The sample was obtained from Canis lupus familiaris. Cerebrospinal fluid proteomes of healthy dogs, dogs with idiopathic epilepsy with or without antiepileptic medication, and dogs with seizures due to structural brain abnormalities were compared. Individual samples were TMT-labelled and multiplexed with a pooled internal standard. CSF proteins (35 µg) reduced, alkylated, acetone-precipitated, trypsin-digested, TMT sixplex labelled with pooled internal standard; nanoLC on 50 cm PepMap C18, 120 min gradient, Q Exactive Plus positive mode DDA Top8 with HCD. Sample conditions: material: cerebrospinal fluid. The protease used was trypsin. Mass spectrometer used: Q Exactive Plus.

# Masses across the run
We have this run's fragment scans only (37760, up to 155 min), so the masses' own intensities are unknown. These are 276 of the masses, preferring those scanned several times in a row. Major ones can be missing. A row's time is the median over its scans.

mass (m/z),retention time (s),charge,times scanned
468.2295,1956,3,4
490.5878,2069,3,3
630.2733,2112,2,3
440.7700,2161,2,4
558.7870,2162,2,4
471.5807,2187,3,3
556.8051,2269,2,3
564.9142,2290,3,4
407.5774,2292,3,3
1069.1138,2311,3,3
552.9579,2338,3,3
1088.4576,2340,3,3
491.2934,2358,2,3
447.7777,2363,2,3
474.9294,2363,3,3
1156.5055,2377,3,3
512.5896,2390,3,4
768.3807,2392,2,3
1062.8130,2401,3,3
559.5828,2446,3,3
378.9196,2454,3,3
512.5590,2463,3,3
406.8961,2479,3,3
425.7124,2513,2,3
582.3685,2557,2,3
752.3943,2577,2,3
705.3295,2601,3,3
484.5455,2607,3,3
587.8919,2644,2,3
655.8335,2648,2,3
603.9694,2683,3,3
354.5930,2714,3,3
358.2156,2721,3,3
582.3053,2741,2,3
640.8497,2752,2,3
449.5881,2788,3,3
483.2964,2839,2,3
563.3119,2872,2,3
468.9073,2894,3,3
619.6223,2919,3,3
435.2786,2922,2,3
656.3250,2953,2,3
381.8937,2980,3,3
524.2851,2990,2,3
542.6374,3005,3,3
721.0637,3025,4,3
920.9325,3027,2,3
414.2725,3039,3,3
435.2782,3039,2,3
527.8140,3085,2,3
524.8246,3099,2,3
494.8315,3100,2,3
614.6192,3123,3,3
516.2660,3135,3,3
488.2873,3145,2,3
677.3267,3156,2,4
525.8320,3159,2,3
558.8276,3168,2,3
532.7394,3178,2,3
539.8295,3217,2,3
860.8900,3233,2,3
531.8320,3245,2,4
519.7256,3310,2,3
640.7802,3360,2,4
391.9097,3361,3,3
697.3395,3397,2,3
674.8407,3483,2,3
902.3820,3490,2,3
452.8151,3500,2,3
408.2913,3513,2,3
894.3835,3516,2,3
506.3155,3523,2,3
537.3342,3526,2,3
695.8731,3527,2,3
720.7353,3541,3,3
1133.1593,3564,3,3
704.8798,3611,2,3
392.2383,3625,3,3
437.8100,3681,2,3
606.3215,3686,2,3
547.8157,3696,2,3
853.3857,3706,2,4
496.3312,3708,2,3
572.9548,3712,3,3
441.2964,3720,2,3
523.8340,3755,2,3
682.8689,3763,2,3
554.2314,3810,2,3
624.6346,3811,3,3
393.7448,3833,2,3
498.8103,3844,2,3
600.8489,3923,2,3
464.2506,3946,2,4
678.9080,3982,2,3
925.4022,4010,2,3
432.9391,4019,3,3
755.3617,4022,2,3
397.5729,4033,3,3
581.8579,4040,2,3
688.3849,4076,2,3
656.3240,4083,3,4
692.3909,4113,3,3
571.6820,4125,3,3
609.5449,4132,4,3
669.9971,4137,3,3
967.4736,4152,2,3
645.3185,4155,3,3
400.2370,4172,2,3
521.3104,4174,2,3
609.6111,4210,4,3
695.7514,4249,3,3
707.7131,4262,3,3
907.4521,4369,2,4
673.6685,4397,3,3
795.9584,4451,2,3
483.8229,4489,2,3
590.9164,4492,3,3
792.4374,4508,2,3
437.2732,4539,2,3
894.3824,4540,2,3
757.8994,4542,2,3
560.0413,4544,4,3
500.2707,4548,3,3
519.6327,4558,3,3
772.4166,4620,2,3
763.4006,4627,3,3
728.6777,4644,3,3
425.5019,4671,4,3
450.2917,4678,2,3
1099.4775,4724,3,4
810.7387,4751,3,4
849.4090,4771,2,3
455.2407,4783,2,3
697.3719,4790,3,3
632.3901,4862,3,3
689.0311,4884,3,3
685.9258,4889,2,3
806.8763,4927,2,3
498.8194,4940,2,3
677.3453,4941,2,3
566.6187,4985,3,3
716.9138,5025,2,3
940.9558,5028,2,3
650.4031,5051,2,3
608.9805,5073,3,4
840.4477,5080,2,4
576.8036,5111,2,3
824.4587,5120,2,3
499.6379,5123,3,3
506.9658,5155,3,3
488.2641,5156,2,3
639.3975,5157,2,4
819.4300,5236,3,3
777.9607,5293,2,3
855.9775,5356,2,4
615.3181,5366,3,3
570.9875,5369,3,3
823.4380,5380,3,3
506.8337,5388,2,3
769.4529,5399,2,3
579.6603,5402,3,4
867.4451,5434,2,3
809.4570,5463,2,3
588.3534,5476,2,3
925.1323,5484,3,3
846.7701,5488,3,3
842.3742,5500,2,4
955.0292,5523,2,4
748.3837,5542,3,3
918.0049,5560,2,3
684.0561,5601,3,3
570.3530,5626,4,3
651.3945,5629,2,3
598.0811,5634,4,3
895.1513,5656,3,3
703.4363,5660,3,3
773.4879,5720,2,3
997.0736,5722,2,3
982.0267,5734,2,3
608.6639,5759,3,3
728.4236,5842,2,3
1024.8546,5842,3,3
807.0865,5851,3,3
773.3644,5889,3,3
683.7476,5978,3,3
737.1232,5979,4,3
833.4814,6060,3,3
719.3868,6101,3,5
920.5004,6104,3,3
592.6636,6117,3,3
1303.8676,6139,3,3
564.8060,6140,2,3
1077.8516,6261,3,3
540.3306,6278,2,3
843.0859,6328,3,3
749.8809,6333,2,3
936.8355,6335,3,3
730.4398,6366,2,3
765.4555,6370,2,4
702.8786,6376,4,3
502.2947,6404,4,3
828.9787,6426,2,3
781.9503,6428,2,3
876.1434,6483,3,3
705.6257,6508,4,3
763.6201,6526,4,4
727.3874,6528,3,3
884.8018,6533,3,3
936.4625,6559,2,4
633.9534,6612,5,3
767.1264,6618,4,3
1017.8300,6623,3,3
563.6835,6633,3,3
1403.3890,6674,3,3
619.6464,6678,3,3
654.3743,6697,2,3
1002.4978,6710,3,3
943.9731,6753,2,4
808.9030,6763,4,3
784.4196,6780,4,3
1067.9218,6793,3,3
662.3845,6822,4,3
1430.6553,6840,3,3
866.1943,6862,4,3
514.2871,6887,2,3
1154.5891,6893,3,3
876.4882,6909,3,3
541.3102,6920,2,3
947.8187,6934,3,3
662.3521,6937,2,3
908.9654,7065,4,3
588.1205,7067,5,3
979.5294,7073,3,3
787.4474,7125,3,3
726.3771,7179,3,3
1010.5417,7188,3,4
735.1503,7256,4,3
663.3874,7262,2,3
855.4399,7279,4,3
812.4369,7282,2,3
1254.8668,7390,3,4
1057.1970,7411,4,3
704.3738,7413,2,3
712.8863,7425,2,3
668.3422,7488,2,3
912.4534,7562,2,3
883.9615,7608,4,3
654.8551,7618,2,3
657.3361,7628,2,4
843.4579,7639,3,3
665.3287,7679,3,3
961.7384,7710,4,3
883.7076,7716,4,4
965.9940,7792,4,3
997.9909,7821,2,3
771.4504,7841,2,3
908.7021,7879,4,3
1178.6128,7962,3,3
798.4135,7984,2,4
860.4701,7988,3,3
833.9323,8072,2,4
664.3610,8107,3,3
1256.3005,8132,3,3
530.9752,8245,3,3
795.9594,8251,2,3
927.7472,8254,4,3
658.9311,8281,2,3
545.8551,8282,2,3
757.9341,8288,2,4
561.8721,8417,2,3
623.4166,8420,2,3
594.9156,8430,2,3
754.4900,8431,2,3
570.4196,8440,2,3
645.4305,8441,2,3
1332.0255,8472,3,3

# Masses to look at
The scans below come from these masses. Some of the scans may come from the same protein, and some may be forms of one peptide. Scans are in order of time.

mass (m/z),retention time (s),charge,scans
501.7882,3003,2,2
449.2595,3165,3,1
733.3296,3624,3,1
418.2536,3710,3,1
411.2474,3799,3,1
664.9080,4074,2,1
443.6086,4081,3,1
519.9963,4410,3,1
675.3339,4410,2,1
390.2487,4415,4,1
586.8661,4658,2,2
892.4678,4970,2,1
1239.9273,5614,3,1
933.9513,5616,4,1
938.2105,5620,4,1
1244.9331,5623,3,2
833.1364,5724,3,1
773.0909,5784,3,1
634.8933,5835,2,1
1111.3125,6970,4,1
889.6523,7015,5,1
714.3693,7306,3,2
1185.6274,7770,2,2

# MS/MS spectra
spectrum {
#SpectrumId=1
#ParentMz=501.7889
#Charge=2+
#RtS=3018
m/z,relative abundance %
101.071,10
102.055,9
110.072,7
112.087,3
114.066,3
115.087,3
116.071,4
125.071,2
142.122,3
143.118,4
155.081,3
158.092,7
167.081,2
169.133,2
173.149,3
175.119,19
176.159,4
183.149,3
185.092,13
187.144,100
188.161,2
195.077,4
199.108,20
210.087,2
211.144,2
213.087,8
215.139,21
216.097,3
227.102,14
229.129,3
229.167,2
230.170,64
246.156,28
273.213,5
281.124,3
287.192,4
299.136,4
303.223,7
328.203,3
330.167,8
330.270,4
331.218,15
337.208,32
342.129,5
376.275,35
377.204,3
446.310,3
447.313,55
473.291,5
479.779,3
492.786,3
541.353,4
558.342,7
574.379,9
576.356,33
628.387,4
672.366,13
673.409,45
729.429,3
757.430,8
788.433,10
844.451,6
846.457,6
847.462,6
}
Likeliest peptide: TLDPEAK[TMT6plex] [98%]
Protein: Complement C3 (C3, A0A8C0NYP3)
Peak identities:
376.275: y1+
447.313: y2+
576.356: y3+
673.409: y4+
337.208: y4++
788.433: y5+
215.139: b2+
330.167: b3+
558.342: y3-H2O+
328.203: y4-H2O++
187.144: a2+
492.786: parent-H2O++
185.092: internal DP-CO
199.108: internal PE-CO
213.087: internal DP
227.102: internal PE
342.129: internal DPE
102.055: Imm-E
230.170: cleaved tag

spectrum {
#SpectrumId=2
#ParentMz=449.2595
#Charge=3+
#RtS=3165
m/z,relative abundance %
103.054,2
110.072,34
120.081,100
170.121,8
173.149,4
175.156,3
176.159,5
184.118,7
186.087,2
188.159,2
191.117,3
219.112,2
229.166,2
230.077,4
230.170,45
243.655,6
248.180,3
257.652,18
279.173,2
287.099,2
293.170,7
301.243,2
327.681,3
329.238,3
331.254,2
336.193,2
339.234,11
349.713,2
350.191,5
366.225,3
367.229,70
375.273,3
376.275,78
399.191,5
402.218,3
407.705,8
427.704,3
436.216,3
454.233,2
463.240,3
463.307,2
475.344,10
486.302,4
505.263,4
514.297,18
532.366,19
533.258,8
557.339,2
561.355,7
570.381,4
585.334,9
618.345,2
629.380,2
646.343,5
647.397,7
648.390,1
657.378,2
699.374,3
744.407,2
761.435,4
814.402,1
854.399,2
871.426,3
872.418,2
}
Likeliest peptide: [TMT6plex]-HFANDGVK[TMT6plex] [99%]
Protein: Complement C3 (C3, A0A8C0NYP3)
Peak identities:
376.275: y1+
475.344: y2+
532.366: y3+
647.397: y4+
761.435: y5+
367.229: b1+
184.118: b1++
514.297: b2+
257.652: b2++
585.334: b3+
293.170: b3++
699.374: b4+
350.191: b4++
814.402: b5+
407.705: b5++
871.426: b6+
436.216: b6++
629.380: y4-H2O+
744.407: y5-NH3+
399.191: b5-NH3++
854.399: b6-NH3+
427.704: b6-NH3++
339.234: a1+
486.302: a2+
557.339: a3+
186.087: internal AN
191.117: internal FA-CO
219.112: internal FA
230.077: internal ND
287.099: internal NDG
110.072: Imm-H
120.081: Imm-F
230.170: cleaved tag

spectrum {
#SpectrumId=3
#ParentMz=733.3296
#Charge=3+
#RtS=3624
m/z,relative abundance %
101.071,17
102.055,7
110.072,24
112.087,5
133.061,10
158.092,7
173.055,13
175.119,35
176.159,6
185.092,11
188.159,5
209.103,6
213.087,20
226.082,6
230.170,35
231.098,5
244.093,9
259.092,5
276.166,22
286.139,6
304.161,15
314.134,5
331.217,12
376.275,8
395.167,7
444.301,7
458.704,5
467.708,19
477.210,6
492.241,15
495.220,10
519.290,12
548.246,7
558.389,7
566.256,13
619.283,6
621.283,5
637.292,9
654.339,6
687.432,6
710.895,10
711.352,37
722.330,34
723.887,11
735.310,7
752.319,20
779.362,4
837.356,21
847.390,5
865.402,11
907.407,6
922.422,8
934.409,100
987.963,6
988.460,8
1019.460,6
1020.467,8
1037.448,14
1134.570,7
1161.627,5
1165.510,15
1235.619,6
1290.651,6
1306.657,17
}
Likeliest peptide: EEVHAADLGDQVPDTESETR [99%]
Protein: Complement C3 (C3, A0A8C0NYP3)
Peak identities:
175.119: y1+
276.166: y2+
492.241: y4+
621.283: y5+
722.330: y6+
837.356: y7+
934.409: y8+
467.708: y8++
259.092: b2+
495.220: b4+
566.256: b5+
637.292: b6+
752.319: b7+
865.402: b8+
922.422: b9+
1037.448: b10+
1165.510: b11+
158.092: y1-NH3+
458.704: y8-H2O++
477.210: b4-H2O+
548.246: b5-H2O+
619.283: b6-H2O+
847.390: b8-H2O+
102.055: a1+
231.098: a2+
173.055: internal GD
185.092: internal PD-CO
209.103: internal HA
213.087: internal PD
244.093: internal DQ
286.139: internal DLG
314.134: internal PDT
395.167: internal HAAD
101.071: Imm-Q
110.072: Imm-H
112.087: Imm-R-NH3

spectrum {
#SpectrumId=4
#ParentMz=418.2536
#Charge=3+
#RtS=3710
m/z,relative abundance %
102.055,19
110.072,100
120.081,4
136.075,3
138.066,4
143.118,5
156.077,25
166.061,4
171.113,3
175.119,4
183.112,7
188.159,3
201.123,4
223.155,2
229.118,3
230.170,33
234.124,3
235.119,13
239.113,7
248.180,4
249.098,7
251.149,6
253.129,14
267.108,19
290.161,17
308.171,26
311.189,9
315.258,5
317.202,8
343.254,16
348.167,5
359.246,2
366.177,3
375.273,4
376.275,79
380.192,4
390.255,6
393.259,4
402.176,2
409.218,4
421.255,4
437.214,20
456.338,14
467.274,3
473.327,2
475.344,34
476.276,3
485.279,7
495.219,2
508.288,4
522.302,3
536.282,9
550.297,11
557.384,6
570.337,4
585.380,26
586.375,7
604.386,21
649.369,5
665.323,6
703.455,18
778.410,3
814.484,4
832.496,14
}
Likeliest peptide: IGLHEVEVK[TMT6plex] [99%]
Protein: Complement C3 (C3, A0A8C0NYP3)
Peak identities:
376.275: y1+
475.344: y2+
604.386: y3+
703.455: y4+
832.496: y5+
485.279: y6++
570.337: y8++
171.113: b2+
421.255: b4+
550.297: b5+
649.369: b6+
778.410: b7+
359.246: y1-NH3+
586.375: y3-H2O+
814.484: y5-H2O+
476.276: y6-H2O++
143.118: a2+
393.259: a4+
522.302: a5+
201.123: internal EV-CO
223.155: internal LH-CO
229.118: internal EV
239.113: internal HE-CO
249.098: internal HE-H2O
251.149: internal LH
267.108: internal HE
308.171: internal GLH
348.167: internal HEV-H2O
366.177: internal HEV
380.192: internal LHE
437.214: internal GLHE
495.219: internal HEVE
102.055: Imm-E
110.072: Imm-H
230.170: cleaved tag

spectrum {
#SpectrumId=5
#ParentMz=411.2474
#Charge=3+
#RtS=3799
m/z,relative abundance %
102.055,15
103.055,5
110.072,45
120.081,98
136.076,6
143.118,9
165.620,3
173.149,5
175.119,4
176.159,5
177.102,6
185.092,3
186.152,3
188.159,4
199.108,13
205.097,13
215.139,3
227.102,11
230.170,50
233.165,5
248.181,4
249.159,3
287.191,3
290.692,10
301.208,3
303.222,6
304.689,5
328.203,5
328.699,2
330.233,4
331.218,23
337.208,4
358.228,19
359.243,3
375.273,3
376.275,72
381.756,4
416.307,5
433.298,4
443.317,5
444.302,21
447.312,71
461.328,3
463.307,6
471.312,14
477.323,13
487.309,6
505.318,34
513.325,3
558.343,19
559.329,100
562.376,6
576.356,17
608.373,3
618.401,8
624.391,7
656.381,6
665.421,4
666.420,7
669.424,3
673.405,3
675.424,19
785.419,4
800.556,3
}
Relative to scan 1, this peptide measures about 229.16 Da heavier. Recurring here: that scan's y1+, y2+, y3+, y4+ and y4++. Moved by the same mass: scan 1's b2+ to 444.302, b3+ to 559.329.
Likeliest peptide: [TMT6plex]-TLDPEAK[TMT6plex] [99%]
Protein: Complement C3 (C3, A0A8C0NYP3)
Peak identities:
376.275: y1+
447.312: y2+
576.356: y3+
673.405: y4+
337.208: y4++
331.218: b1+
444.302: b2+
559.329: b3+
656.381: b4+
785.419: b5+
558.343: y3-H2O+
328.203: y4-H2O++
303.222: a1+
416.307: a2+
199.108: internal PE-CO
227.102: internal PE
102.055: Imm-E
230.170: cleaved tag

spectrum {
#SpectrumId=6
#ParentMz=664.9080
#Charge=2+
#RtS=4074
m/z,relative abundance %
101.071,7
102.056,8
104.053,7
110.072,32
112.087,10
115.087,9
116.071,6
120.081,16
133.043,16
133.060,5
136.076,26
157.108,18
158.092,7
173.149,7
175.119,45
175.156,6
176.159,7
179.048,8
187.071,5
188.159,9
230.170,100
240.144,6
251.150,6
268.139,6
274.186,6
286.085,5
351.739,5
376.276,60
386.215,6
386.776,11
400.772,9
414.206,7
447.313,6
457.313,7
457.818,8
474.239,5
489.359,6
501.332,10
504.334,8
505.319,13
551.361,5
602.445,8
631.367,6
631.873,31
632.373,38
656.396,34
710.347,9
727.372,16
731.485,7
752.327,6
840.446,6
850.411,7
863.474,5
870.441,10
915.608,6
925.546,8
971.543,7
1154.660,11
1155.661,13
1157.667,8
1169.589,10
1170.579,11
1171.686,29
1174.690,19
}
Likeliest peptide: RQEALELIK[TMT6plex] [99%]
Protein: Complement C3 (C3, A0A8C0NYP3)
Peak identities:
376.276: y1+
489.359: y2+
602.445: y3+
731.485: y4+
915.608: y6+
414.206: b3+
727.372: b6+
840.446: b7+
268.139: b2-NH3+
710.347: b6-NH3+
386.215: a3+
656.396: parent-NH3++
101.071: Imm-Q
102.056: Imm-E
112.087: Imm-R-NH3
230.170: cleaved tag

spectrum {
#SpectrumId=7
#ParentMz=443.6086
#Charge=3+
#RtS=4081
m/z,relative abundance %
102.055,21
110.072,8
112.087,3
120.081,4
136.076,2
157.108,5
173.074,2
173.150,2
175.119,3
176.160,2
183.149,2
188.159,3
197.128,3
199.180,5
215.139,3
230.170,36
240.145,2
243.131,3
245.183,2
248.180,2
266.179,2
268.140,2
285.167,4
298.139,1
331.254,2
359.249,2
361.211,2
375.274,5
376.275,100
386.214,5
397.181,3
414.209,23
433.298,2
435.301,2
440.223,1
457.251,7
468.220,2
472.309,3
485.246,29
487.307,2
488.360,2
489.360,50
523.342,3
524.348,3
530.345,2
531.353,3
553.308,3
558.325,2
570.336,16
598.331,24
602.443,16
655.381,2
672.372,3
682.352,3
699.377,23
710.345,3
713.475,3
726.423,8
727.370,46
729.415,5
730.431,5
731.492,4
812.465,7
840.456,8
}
The same neutral mass as scan 6, at another charge and at about the same time. Recurring here: scan 6's b3+, b6+, b7+, y1+, y2+, y3+ and y4+.
Likeliest peptide: RQEALELIK[TMT6plex] [99%]
Protein: Complement C3 (C3, A0A8C0NYP3)
Peak identities:
376.275: y1+
489.360: y2+
245.183: y2++
602.443: y3+
731.492: y4+
285.167: b2+
414.209: b3+
485.246: b4+
598.331: b5+
727.370: b6+
840.456: b7+
359.249: y1-NH3+
713.475: y4-H2O+
268.140: b2-NH3+
397.181: b3-NH3+
468.220: b4-NH3+
710.345: b6-NH3+
386.214: a3+
457.251: a4+
570.336: a5+
699.377: a6+
812.465: a7+
215.139: internal LE-CO
243.131: internal LE
102.055: Imm-E
112.087: Imm-R-NH3
230.170: cleaved tag

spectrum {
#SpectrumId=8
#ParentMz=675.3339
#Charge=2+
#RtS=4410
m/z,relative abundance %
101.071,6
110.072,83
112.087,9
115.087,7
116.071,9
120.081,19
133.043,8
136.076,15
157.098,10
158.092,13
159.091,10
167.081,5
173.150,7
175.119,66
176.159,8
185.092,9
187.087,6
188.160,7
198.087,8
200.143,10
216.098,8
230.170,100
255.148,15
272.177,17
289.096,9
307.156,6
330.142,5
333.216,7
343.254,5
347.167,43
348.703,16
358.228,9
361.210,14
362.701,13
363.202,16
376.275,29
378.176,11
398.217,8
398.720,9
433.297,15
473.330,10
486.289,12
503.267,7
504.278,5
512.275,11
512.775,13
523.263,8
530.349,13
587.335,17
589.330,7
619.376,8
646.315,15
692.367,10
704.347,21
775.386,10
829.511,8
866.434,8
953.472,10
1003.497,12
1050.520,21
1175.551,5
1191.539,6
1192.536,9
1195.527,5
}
Likeliest peptide: [TMT6plex]-MVEDAIDGDR [99%]
Protein: Complement C3 (C3, A0A8C0NYP3)
Peak identities:
175.119: y1+
347.167: y3+
646.315: y6+
361.210: b1+
704.347: b4+
775.386: b5+
1003.497: b7+
1175.551: b9+
158.092: y1-NH3+
330.142: y3-NH3+
333.216: a1+
112.087: Imm-R-NH3
230.170: cleaved tag

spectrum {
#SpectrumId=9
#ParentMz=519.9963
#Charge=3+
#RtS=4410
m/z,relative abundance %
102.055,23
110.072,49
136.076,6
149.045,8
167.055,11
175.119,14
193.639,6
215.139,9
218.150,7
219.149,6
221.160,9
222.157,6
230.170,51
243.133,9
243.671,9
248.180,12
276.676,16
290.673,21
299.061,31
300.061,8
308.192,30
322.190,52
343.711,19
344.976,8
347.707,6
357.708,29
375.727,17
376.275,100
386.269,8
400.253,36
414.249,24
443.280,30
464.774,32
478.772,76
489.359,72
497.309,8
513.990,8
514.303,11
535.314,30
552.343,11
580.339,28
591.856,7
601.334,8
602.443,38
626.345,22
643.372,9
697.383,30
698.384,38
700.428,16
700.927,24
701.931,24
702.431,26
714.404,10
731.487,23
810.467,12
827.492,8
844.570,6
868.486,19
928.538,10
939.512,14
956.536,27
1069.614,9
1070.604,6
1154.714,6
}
Against scan 7, the neutral mass is about 229.16 Da heavier. Recurring here: that scan's y1+, y2+, y3+ and y4+. Moved by the same mass: scan 7's b3+ to 643.372, b4+ to 714.404, b5+ to 827.492, b6+ to 956.536, b7+ to 1069.614.
Likeliest peptide: [TMT6plex]-RQEALELIK[TMT6plex] [99%]
Protein: Complement C3 (C3, A0A8C0NYP3)
Peak identities:
376.275: y1+
489.359: y2+
602.443: y3+
731.487: y4+
844.570: y5+
386.269: b1+
193.639: b1++
643.372: b3+
322.190: b3++
714.404: b4+
357.708: b4++
827.492: b5+
414.249: b5++
956.536: b6+
478.772: b6++
1069.614: b7+
535.314: b7++
591.856: b8++
626.345: b3-NH3+
697.383: b4-NH3+
810.467: b5-NH3+
939.512: b6-NH3+
928.538: a6+
513.990: parent-H2O+++
215.139: internal LE-CO
243.133: internal LE
102.055: Imm-E
230.170: cleaved tag
Likely also present: [TMT6plex]-VNHIGLPSPIER (3+, m/z 520.97): y1+ 175.119, b2+ 443.280, b3+ 580.339, y5+ 601.334, y6+ 698.384, y8+ 868.486

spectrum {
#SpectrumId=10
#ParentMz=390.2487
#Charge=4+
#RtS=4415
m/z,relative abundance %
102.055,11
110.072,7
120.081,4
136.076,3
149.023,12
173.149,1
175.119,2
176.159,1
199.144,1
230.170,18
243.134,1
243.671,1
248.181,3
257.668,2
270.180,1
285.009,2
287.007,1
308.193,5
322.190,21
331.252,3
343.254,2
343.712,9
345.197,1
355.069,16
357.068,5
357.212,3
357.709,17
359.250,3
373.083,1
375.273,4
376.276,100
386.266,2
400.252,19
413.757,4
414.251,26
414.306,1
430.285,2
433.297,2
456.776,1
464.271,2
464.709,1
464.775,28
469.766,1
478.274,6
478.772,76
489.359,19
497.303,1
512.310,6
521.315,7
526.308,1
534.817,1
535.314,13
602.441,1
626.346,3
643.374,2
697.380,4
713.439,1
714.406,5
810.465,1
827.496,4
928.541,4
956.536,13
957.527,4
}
The same neutral mass as scan 9, at another charge and at about the same time. Shared peaks include scan 9's b5+, b5++, b6+, b6++, b7++, y1+, y2+ and y3+.
Likeliest peptide: [TMT6plex]-RQEALELIK[TMT6plex] [99%]
Protein: Complement C3 (C3, A0A8C0NYP3)
Peak identities:
376.276: y1+
489.359: y2+
602.441: y3+
257.668: b2++
643.374: b3+
322.190: b3++
714.406: b4+
357.709: b4++
827.496: b5+
414.251: b5++
956.536: b6+
478.772: b6++
535.314: b7++
359.250: y1-NH3+
497.303: b2-NH3+
626.346: b3-NH3+
697.380: b4-NH3+
810.465: b5-NH3+
469.766: b6-H2O++
526.308: b7-H2O++
928.541: a6+
243.134: internal LE
102.055: Imm-E
230.170: cleaved tag

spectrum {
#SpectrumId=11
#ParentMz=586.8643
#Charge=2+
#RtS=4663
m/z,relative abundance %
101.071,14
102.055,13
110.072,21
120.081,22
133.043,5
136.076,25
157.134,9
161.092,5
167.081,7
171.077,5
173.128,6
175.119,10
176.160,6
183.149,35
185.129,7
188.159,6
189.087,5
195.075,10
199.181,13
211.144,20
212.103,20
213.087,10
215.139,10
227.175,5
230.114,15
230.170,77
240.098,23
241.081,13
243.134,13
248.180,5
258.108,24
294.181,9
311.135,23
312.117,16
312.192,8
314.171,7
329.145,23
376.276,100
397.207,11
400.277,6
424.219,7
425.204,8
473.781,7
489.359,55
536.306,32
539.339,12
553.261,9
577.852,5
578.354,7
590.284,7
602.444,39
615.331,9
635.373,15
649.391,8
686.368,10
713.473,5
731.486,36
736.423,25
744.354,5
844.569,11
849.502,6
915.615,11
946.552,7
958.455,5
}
Against scan 6, this peptide measures about 156.09 Da lighter. Recurring here: scan 6's y1+, y2+, y3+, y4+ and y6+.
Likeliest peptide: QEALELIK[TMT6plex] [90%]
Protein: Complement C3 (C3, A0A8C0NYP3)
Peak identities:
376.276: y1+
489.359: y2+
602.444: y3+
731.486: y4+
844.569: y5+
915.615: y6+
258.108: b2+
329.145: b3+
713.473: y4-H2O+
240.098: b2-H2O+
241.081: b2-NH3+
311.135: b3-H2O+
312.117: b3-NH3+
424.219: b4-H2O+
425.204: b4-NH3+
553.261: b5-H2O+
101.071: a1+
230.114: a2+
577.852: parent-H2O++
157.134: internal AL-CO
185.129: internal AL
199.181: internal LI-CO
215.139: internal LE-CO
227.175: internal LI
243.134: internal LE
314.171: internal EAL
102.055: Imm-E
230.170: cleaved tag
578.354: parent-H2O++ M+1

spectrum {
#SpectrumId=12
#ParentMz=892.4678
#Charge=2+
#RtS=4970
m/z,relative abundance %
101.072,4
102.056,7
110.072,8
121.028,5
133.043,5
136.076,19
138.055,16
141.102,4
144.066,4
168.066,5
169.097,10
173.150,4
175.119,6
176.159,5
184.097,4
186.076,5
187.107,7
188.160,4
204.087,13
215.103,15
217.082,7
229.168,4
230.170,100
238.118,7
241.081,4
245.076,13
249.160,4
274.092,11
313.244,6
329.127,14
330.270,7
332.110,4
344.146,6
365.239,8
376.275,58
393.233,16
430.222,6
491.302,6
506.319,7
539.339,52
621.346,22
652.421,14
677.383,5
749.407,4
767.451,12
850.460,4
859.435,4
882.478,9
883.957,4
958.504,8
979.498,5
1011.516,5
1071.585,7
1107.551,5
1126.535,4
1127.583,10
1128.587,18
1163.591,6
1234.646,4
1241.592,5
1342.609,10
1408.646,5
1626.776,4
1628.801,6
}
Likeliest peptide: [TMT6plex]-YLDQTEQWDK[TMT6plex] [99%]
Protein: Complement C3 (C3, A0A8C0NYP3)
Peak identities:
376.275: y1+
491.302: y2+
677.383: y3+
1163.591: y7+
393.233: b1+
506.319: b2+
621.346: b3+
749.407: b4+
850.460: b5+
979.498: b6+
1107.551: b7+
1408.646: b9+
365.239: a1+
883.957: parent-NH3++
101.072: Imm-Q
102.056: Imm-E
136.076: Imm-Y
230.170: cleaved tag

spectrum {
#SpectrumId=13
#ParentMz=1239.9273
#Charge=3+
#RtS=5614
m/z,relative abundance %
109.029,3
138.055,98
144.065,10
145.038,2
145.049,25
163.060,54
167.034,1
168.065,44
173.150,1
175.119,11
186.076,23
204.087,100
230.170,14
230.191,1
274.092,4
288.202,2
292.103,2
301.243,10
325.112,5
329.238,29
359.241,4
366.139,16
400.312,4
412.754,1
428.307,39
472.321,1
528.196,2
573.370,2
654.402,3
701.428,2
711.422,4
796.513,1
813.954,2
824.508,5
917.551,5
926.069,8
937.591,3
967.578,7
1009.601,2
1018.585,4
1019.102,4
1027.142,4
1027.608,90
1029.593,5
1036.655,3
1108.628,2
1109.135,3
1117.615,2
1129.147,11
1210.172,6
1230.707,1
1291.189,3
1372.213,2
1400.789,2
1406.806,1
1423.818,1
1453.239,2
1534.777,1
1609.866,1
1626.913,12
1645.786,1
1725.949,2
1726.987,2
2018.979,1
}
Likeliest peptide: [TMT6plex]-VVPEGILVNQTLAIR carrying about 1865 Da of N-glycan of unsettled composition, taking the precursor as the M+2 isotope peak [90%]
Protein: Complement C3 (C3, A0A8C0NYP3)
Peak identities:
175.119: y1+
288.202: y2+
359.241: y3+
472.321: y4+
573.370: y5+
701.428: y6+
1423.818: y13+
329.238: b1+
428.307: b2+
654.402: b4+
711.422: b5+
824.508: b6+
937.591: b7+
1036.655: b8+
1406.806: y13-NH3+
301.243: a1+
400.312: a2+
796.513: a6+
138.055: HexNAc fragment
144.065: HexNAc fragment
168.065: HexNAc-2H2O
186.076: HexNAc-H2O
204.087: HexNAc
366.139: HexHexNAc
528.196: Hex2HexNAc
926.069: Y0++
1129.147: Y2++
1210.172: Y3++
1291.189: Y4++
1372.213: Y5++
230.170: cleaved tag

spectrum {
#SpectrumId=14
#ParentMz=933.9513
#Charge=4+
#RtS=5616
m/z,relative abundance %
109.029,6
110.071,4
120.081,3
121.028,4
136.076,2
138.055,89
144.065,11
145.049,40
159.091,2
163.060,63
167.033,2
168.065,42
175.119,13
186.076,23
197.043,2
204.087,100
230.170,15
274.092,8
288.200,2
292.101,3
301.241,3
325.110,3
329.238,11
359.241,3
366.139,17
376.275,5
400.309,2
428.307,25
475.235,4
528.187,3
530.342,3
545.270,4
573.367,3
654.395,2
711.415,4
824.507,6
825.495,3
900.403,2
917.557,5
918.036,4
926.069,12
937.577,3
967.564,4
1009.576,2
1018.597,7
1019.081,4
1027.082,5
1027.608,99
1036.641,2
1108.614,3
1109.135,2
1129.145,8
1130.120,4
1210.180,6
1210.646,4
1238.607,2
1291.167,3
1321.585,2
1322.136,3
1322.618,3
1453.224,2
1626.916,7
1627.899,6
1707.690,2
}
Likeliest peptide: [TMT6plex]-VVPEGILVNQTLAIR with an N-glycan of about 1882 Da, composition not settled [90%]
Protein: Complement C3 (C3, A0A8C0NYP3)
Peak identities:
175.119: y1+
288.200: y2+
359.241: y3+
573.367: y5+
1027.608: y9+
329.238: b1+
428.307: b2+
654.395: b4+
711.415: b5+
824.507: b6+
937.577: b7+
1036.641: b8+
301.241: a1+
400.309: a2+
138.055: HexNAc fragment
144.065: HexNAc fragment
168.065: HexNAc-2H2O
186.076: HexNAc-H2O
204.087: HexNAc
274.092: NeuAc-H2O
292.101: NeuAc
366.139: HexHexNAc
528.187: Hex2HexNAc
926.069: Y0++
1129.145: Y2++
1210.180: Y3++
230.170: cleaved tag

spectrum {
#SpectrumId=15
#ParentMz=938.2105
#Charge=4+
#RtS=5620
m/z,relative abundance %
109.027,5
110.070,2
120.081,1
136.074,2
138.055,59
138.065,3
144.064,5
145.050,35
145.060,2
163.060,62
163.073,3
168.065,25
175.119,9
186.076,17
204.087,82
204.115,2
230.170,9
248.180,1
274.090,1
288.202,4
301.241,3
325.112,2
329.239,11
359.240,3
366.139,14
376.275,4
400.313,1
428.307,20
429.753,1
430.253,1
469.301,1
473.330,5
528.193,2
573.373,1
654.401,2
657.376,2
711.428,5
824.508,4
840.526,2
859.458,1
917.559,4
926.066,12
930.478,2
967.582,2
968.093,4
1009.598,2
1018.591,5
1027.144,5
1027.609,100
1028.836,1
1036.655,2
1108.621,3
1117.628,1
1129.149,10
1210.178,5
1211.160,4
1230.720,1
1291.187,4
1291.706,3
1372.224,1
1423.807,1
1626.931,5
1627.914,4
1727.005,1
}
Likeliest peptide: [TMT6plex]-VVPEGILVNQTLAIR plus an N-glycan near 1899 Da; its composition is open [90%]
Protein: Complement C3 (C3, A0A8C0NYP3)
Peak identities:
175.119: y1+
288.202: y2+
359.240: y3+
573.373: y5+
1027.609: y9+
1423.807: y13+
329.239: b1+
428.307: b2+
654.401: b4+
711.428: b5+
824.508: b6+
1036.655: b8+
1009.598: y9-H2O+
301.241: a1+
400.313: a2+
138.055: HexNAc fragment
144.064: HexNAc fragment
168.065: HexNAc-2H2O
186.076: HexNAc-H2O
204.087: HexNAc
366.139: HexHexNAc
528.193: Hex2HexNAc
926.066: Y0++
1129.149: Y2++
1210.178: Y3++
1291.187: Y4++
1372.224: Y5++
230.170: cleaved tag

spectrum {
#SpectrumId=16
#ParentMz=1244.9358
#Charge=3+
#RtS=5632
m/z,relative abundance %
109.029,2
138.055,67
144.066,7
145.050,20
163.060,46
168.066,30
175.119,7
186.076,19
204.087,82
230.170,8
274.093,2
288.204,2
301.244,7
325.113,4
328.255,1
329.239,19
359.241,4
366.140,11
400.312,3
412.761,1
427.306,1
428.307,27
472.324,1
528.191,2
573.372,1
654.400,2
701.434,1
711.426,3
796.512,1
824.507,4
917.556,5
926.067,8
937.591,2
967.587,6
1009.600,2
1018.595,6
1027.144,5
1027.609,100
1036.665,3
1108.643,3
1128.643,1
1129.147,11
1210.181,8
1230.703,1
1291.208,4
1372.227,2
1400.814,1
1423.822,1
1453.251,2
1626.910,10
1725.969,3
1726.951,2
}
Likeliest peptide: [TMT6plex]-VVPEGILVNQTLAIR plus an N-glycan near 1882 Da; its composition is open [90%]
Protein: Complement C3 (C3, A0A8C0NYP3)
Peak identities:
175.119: y1+
288.204: y2+
359.241: y3+
472.324: y4+
573.372: y5+
701.434: y6+
1423.822: y13+
329.239: b1+
428.307: b2+
654.400: b4+
711.426: b5+
824.507: b6+
937.591: b7+
1036.665: b8+
301.244: a1+
400.312: a2+
796.512: a6+
138.055: HexNAc fragment
144.066: HexNAc fragment
168.066: HexNAc-2H2O
186.076: HexNAc-H2O
204.087: HexNAc
274.093: NeuAc-H2O
366.140: HexHexNAc
528.191: Hex2HexNAc
926.067: Y0++
1129.147: Y2++
1210.181: Y3++
1291.208: Y4++
1372.227: Y5++
230.170: cleaved tag

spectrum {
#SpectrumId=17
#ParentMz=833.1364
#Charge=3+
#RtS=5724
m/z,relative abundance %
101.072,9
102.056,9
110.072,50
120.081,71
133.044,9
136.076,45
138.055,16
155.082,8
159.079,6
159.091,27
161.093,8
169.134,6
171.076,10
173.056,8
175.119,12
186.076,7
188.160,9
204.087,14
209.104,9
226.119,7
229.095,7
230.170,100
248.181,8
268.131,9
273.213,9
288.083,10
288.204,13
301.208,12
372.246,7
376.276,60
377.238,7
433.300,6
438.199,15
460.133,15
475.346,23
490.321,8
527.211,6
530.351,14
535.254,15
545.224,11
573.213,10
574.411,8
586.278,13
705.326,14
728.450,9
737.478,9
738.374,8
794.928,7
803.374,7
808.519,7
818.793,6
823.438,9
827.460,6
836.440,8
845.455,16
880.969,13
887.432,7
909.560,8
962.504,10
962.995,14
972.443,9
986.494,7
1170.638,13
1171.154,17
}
Likeliest peptide: [TMT6plex]-AAFQNRPSSTWLTAYVVK[TMT6plex] [99%]
Protein: Complement C3 (C3, A0A8C0NYP3)
Peak identities:
376.276: y1+
475.346: y2+
574.411: y3+
737.478: y4+
808.519: y5+
909.560: y6+
301.208: b1+
372.246: b2+
794.928: b12++
845.455: b13++
880.969: b14++
962.504: b15++
1170.638: b9-H2O+
836.440: b13-H2O++
273.213: a1+
827.460: parent-NH3+++
101.072: Imm-Q
120.081: Imm-F
136.076: Imm-Y
159.091: Imm-W
230.170: cleaved tag

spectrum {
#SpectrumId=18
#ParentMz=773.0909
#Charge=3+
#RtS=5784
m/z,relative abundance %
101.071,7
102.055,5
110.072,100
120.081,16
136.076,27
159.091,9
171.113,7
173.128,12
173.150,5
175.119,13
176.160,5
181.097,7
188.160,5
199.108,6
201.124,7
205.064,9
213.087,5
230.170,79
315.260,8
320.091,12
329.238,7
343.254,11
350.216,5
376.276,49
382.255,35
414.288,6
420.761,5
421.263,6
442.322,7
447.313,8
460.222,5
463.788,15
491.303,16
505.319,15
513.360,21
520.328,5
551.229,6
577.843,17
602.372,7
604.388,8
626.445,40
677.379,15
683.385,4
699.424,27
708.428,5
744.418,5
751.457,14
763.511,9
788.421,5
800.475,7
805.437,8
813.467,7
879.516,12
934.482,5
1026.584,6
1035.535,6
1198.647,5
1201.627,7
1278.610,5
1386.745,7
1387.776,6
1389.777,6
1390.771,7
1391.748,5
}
Relative to scan 12, the neutral mass is about 533.33 Da heavier. Shared peaks include scan 12's y1+, y2+ and y3+.
Likeliest peptide: [TMT6plex]-VIALHYLDQTEQWDK[TMT6plex] [99%]
Protein: Complement C3 (C3, A0A8C0NYP3)
Peak identities:
376.276: y1+
491.303: y2+
677.379: y3+
805.437: y4+
934.482: y5+
1035.535: y6+
1278.610: y8+
329.238: b1+
442.322: b2+
513.360: b3+
626.445: b4+
382.255: b5++
463.788: b6++
520.328: b7++
577.843: b8++
788.421: y4-NH3+
683.385: b10-H2O++
101.071: Imm-Q
102.055: Imm-E
110.072: Imm-H
136.076: Imm-Y
159.091: Imm-W
230.170: cleaved tag

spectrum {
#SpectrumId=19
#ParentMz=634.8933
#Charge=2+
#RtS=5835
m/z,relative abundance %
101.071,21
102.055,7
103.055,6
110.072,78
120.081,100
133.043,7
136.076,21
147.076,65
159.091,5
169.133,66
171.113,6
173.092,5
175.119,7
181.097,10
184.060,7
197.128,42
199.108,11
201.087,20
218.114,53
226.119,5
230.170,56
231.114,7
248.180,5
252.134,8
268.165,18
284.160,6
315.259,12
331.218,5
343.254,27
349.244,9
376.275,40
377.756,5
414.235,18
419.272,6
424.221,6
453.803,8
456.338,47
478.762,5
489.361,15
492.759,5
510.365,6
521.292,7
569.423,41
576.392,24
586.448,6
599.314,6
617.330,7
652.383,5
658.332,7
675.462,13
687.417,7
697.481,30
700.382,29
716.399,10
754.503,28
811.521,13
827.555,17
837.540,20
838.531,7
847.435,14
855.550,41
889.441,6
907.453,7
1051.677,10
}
Likeliest peptide: [TMT6plex]-ILLQGTPVAQ [99%]
Protein: Complement C3 (C3, A0A8C0NYP3)
Peak identities:
147.076: y1+
218.114: y2+
414.235: y4+
343.254: b1+
456.338: b2+
569.423: b3+
697.481: b4+
754.503: b5+
855.550: b6+
1051.677: b8+
201.087: y2-NH3+
837.540: b6-H2O+
838.531: b6-NH3+
315.259: a1+
827.555: a6+
268.165: internal PVA
101.071: Imm-Q
230.170: cleaved tag

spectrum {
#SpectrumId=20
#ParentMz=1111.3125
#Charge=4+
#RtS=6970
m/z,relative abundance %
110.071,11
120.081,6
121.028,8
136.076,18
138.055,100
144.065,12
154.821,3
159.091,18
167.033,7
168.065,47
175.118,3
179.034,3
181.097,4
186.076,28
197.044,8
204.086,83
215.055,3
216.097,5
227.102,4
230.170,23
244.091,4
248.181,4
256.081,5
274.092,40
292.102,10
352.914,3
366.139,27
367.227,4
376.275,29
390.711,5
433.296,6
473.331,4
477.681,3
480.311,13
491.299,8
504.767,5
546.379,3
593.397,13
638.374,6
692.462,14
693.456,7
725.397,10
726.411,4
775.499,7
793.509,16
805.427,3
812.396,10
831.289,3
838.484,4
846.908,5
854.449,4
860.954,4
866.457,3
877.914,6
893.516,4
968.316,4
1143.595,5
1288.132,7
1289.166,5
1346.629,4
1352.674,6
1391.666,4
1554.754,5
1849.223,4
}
Compared with scan 18, this peptide measures about 2124.97 Da heavier. The peaks in common include that scan's y1+, y2+ and y4+.
Likeliest peptide: [TMT6plex]-HLIVTPSGC[Carbamidomethyl]GEQN[Deamidated]MIGMTPTVIALHYLDQTEQWDK[TMT6plex] [70%] or [TMT6plex]-HLIVTPSGC[Carbamidomethyl]GEQ[Deamidated]NMIGMTPTVIALHYLDQTEQWDK[TMT6plex] [20%]
Protein: Complement C3 (C3, A0A8C0NYP3)
Peak identities (first sequence):
376.275: y1+
491.299: y2+
805.427: y4+
1554.754: y10+
1143.595: y17++
1288.132: y20++
367.227: b1+
480.311: b2+
593.397: b3+
692.462: b4+
793.509: b5+
812.396: b13++
877.914: b14++
775.499: b5-H2O+
110.071: Imm-H
136.076: Imm-Y
159.091: Imm-W
230.170: cleaved tag

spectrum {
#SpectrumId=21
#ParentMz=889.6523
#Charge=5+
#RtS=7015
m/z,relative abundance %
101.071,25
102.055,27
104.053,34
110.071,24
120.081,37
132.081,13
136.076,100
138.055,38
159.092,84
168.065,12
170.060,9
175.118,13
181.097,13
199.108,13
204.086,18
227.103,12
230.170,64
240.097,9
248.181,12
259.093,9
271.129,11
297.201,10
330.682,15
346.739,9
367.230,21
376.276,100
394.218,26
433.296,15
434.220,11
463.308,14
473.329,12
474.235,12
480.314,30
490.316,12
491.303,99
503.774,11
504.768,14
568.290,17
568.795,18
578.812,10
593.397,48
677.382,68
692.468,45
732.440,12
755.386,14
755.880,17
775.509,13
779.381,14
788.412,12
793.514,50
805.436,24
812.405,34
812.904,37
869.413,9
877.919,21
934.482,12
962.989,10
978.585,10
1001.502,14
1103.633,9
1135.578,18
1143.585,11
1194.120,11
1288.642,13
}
Likeliest peptide: [TMT6plex]-HLIVTPSGC[Carbamidomethyl]GEQ[Deamidated]NMIGMTPTVIALHYLDQTEQWDK[TMT6plex] picked at isotope +2 [65%] or [TMT6plex]-HLIVTPSGC[Carbamidomethyl]GEQN[Deamidated]MIGMTPTVIALHYLDQTEQWDK[TMT6plex] picked at isotope +2 [25%]
Protein: Complement C3 (C3, A0A8C0NYP3)
Peak identities (first sequence):
376.276: y1+
491.303: y2+
677.382: y3+
805.436: y4+
934.482: y5+
1143.585: y17++
1194.120: y18++
367.230: b1+
480.314: b2+
593.397: b3+
297.201: b3++
692.468: b4+
346.739: b4++
793.514: b5+
755.386: b12++
812.405: b13++
877.919: b14++
962.989: b16++
330.682: y3-NH3++
788.412: y4-NH3+
394.218: y4-H2O++
775.509: b5-H2O+
869.413: b14-NH3++
181.097: internal TP-H2O
199.108: internal TP
259.093: internal EQ[Deamidated]
101.071: Imm-Q
102.055: Imm-E
104.053: Imm-M
110.071: Imm-H
136.076: Imm-Y
159.092: Imm-W
230.170: cleaved tag
812.904: b13++ M+1

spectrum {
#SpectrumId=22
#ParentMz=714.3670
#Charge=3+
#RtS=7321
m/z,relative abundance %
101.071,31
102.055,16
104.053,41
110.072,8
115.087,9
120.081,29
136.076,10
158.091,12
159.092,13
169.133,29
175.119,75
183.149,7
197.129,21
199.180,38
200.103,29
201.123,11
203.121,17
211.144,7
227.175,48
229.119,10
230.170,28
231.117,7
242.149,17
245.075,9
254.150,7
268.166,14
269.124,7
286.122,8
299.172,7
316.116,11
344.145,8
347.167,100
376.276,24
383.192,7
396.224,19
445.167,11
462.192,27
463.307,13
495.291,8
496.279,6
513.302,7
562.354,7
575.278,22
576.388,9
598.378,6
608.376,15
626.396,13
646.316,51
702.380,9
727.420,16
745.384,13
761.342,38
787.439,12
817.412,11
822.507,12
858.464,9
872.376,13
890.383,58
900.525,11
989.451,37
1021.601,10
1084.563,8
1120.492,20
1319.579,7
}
Relative to scan 8, the neutral mass is about 791.43 Da heavier. The peaks in common include that scan's y1+, y3+ and y6+.
Likeliest peptide: ILLQGTPVAQMVEDAIDGDR [99%]
Protein: Complement C3 (C3, A0A8C0NYP3)
Peak identities:
175.119: y1+
347.167: y3+
462.192: y4+
575.278: y5+
646.316: y6+
761.342: y7+
890.383: y8+
989.451: y9+
1120.492: y10+
1319.579: y12+
227.175: b2+
822.507: b8+
1021.601: b10+
158.091: y1-NH3+
445.167: y4-NH3+
872.376: y8-H2O+
608.376: b6-H2O+
199.180: a2+
169.133: internal PV-CO
197.129: internal PV
200.103: internal AQ
201.123: internal VE-CO
203.121: internal MV-CO
229.119: internal VE
231.117: internal MV
242.149: internal LQ
245.075: internal ED
268.166: internal PVA
299.172: internal LQG
316.116: internal EDA
344.145: internal VED
396.224: internal PVAQ
101.071: Imm-Q
102.055: Imm-E
104.053: Imm-M

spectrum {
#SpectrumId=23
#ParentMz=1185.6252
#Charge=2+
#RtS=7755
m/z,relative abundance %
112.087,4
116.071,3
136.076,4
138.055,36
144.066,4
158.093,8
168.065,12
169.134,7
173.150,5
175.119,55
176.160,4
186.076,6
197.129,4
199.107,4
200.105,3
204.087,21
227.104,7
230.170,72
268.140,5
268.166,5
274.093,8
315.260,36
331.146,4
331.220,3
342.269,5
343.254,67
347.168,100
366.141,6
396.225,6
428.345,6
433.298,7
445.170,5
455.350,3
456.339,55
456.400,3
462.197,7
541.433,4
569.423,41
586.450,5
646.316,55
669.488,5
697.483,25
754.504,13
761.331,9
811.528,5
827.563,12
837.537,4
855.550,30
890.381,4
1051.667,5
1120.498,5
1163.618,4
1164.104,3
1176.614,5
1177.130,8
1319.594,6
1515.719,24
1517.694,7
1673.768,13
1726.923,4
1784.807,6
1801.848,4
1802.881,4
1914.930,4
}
Relative to scan 22, the neutral mass is about 229.16 Da heavier. Shared peaks include scan 22's y1+, y3+, y4+, y6+, y7+, y8+, y10+ and y12+. Shifted by that mass: scan 22's b2+ to 456.339, b8+ to 1051.667.
Likeliest peptide: [TMT6plex]-ILLQGTPVAQMVEDAIDGDR [99%]
Protein: Complement C3 (C3, A0A8C0NYP3)
Peak identities:
175.119: y1+
347.168: y3+
462.197: y4+
646.316: y6+
761.331: y7+
890.381: y8+
1120.498: y10+
1319.594: y12+
1515.719: y14+
1673.768: y16+
1801.848: y17+
1914.930: y18+
343.254: b1+
456.339: b2+
569.423: b3+
697.483: b4+
754.504: b5+
855.550: b6+
1051.667: b8+
158.093: y1-NH3+
445.170: y4-NH3+
1784.807: y17-NH3+
837.537: b6-H2O+
315.260: a1+
428.345: a2+
541.433: a3+
669.488: a4+
1176.614: parent-H2O++
1177.130: parent-NH3++
169.134: internal PV-CO
197.129: internal PV
199.107: internal TP
200.105: internal AQ
268.166: internal PVA
331.146: internal AQM
396.225: internal PVAQ
112.087: Imm-R-NH3
230.170: cleaved tag

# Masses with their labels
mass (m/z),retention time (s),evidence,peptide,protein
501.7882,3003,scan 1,TLDPEAK[TMT6plex],Complement C3 (A0A8C0NYP3)
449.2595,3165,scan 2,[TMT6plex]-HFANDGVK[TMT6plex],Complement C3 (A0A8C0NYP3)
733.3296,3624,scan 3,EEVHAADLGDQVPDTESETR,Complement C3 (A0A8C0NYP3)
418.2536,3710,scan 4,IGLHEVEVK[TMT6plex],Complement C3 (A0A8C0NYP3)
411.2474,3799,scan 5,[TMT6plex]-TLDPEAK[TMT6plex],Complement C3 (A0A8C0NYP3)
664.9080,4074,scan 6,RQEALELIK[TMT6plex],Complement C3 (A0A8C0NYP3)
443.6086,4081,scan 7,RQEALELIK[TMT6plex],Complement C3 (A0A8C0NYP3)
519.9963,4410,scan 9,[TMT6plex]-RQEALELIK[TMT6plex],Complement C3 (A0A8C0NYP3)
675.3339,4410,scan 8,[TMT6plex]-MVEDAIDGDR,Complement C3 (A0A8C0NYP3)
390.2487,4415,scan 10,[TMT6plex]-RQEALELIK[TMT6plex],Complement C3 (A0A8C0NYP3)
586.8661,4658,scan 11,QEALELIK[TMT6plex],Complement C3 (A0A8C0NYP3)
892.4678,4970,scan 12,[TMT6plex]-YLDQTEQWDK[TMT6plex],Complement C3 (A0A8C0NYP3)
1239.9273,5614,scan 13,"[TMT6plex]-VVPEGILVNQTLAIR plus an N-glycan near 1865 Da; its composition is open, taking the precursor as the M+2 isotope peak",Complement C3 (A0A8C0NYP3)
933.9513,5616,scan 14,"[TMT6plex]-VVPEGILVNQTLAIR with an N-glycan of about 1882 Da, composition not settled",Complement C3 (A0A8C0NYP3)
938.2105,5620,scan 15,[TMT6plex]-VVPEGILVNQTLAIR carrying about 1899 Da of N-glycan of unsettled composition,Complement C3 (A0A8C0NYP3)
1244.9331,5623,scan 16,"[TMT6plex]-VVPEGILVNQTLAIR, glycosylated (about 1882 Da of glycan, composition uncertain)",Complement C3 (A0A8C0NYP3)
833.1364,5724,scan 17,[TMT6plex]-AAFQNRPSSTWLTAYVVK[TMT6plex],Complement C3 (A0A8C0NYP3)
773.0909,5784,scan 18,[TMT6plex]-VIALHYLDQTEQWDK[TMT6plex],Complement C3 (A0A8C0NYP3)
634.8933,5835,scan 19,[TMT6plex]-ILLQGTPVAQ,Complement C3 (A0A8C0NYP3)
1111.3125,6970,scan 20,[TMT6plex]-HLIVTPSGC[Carbamidomethyl]GEQN[Deamidated]MIGMTPTVIALHYLDQTEQWDK[TMT6plex] (uncertain),Complement C3 (A0A8C0NYP3)
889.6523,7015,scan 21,[TMT6plex]-HLIVTPSGC[Carbamidomethyl]GEQ[Deamidated]NMIGMTPTVIALHYLDQTEQWDK[TMT6plex] picked at isotope +2 (uncertain),Complement C3 (A0A8C0NYP3)
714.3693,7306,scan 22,ILLQGTPVAQMVEDAIDGDR,Complement C3 (A0A8C0NYP3)
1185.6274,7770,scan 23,[TMT6plex]-ILLQGTPVAQMVEDAIDGDR,Complement C3 (A0A8C0NYP3)

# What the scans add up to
- Scans 1, 2, 3, 4, 5, 6, 7, 8, 9, 10, 11, 12, 13, 14, 15, 16, 17, 18, 19, 20, 21, 22 and 23: 14 peptides of Complement C3 (C3, A0A8C0NYP3). These scans cover residues 955-963, 969-976, 981-1002, 1010-1049, 1052-1086, 1092-1100 and 1117-1134 of its 1713 residues.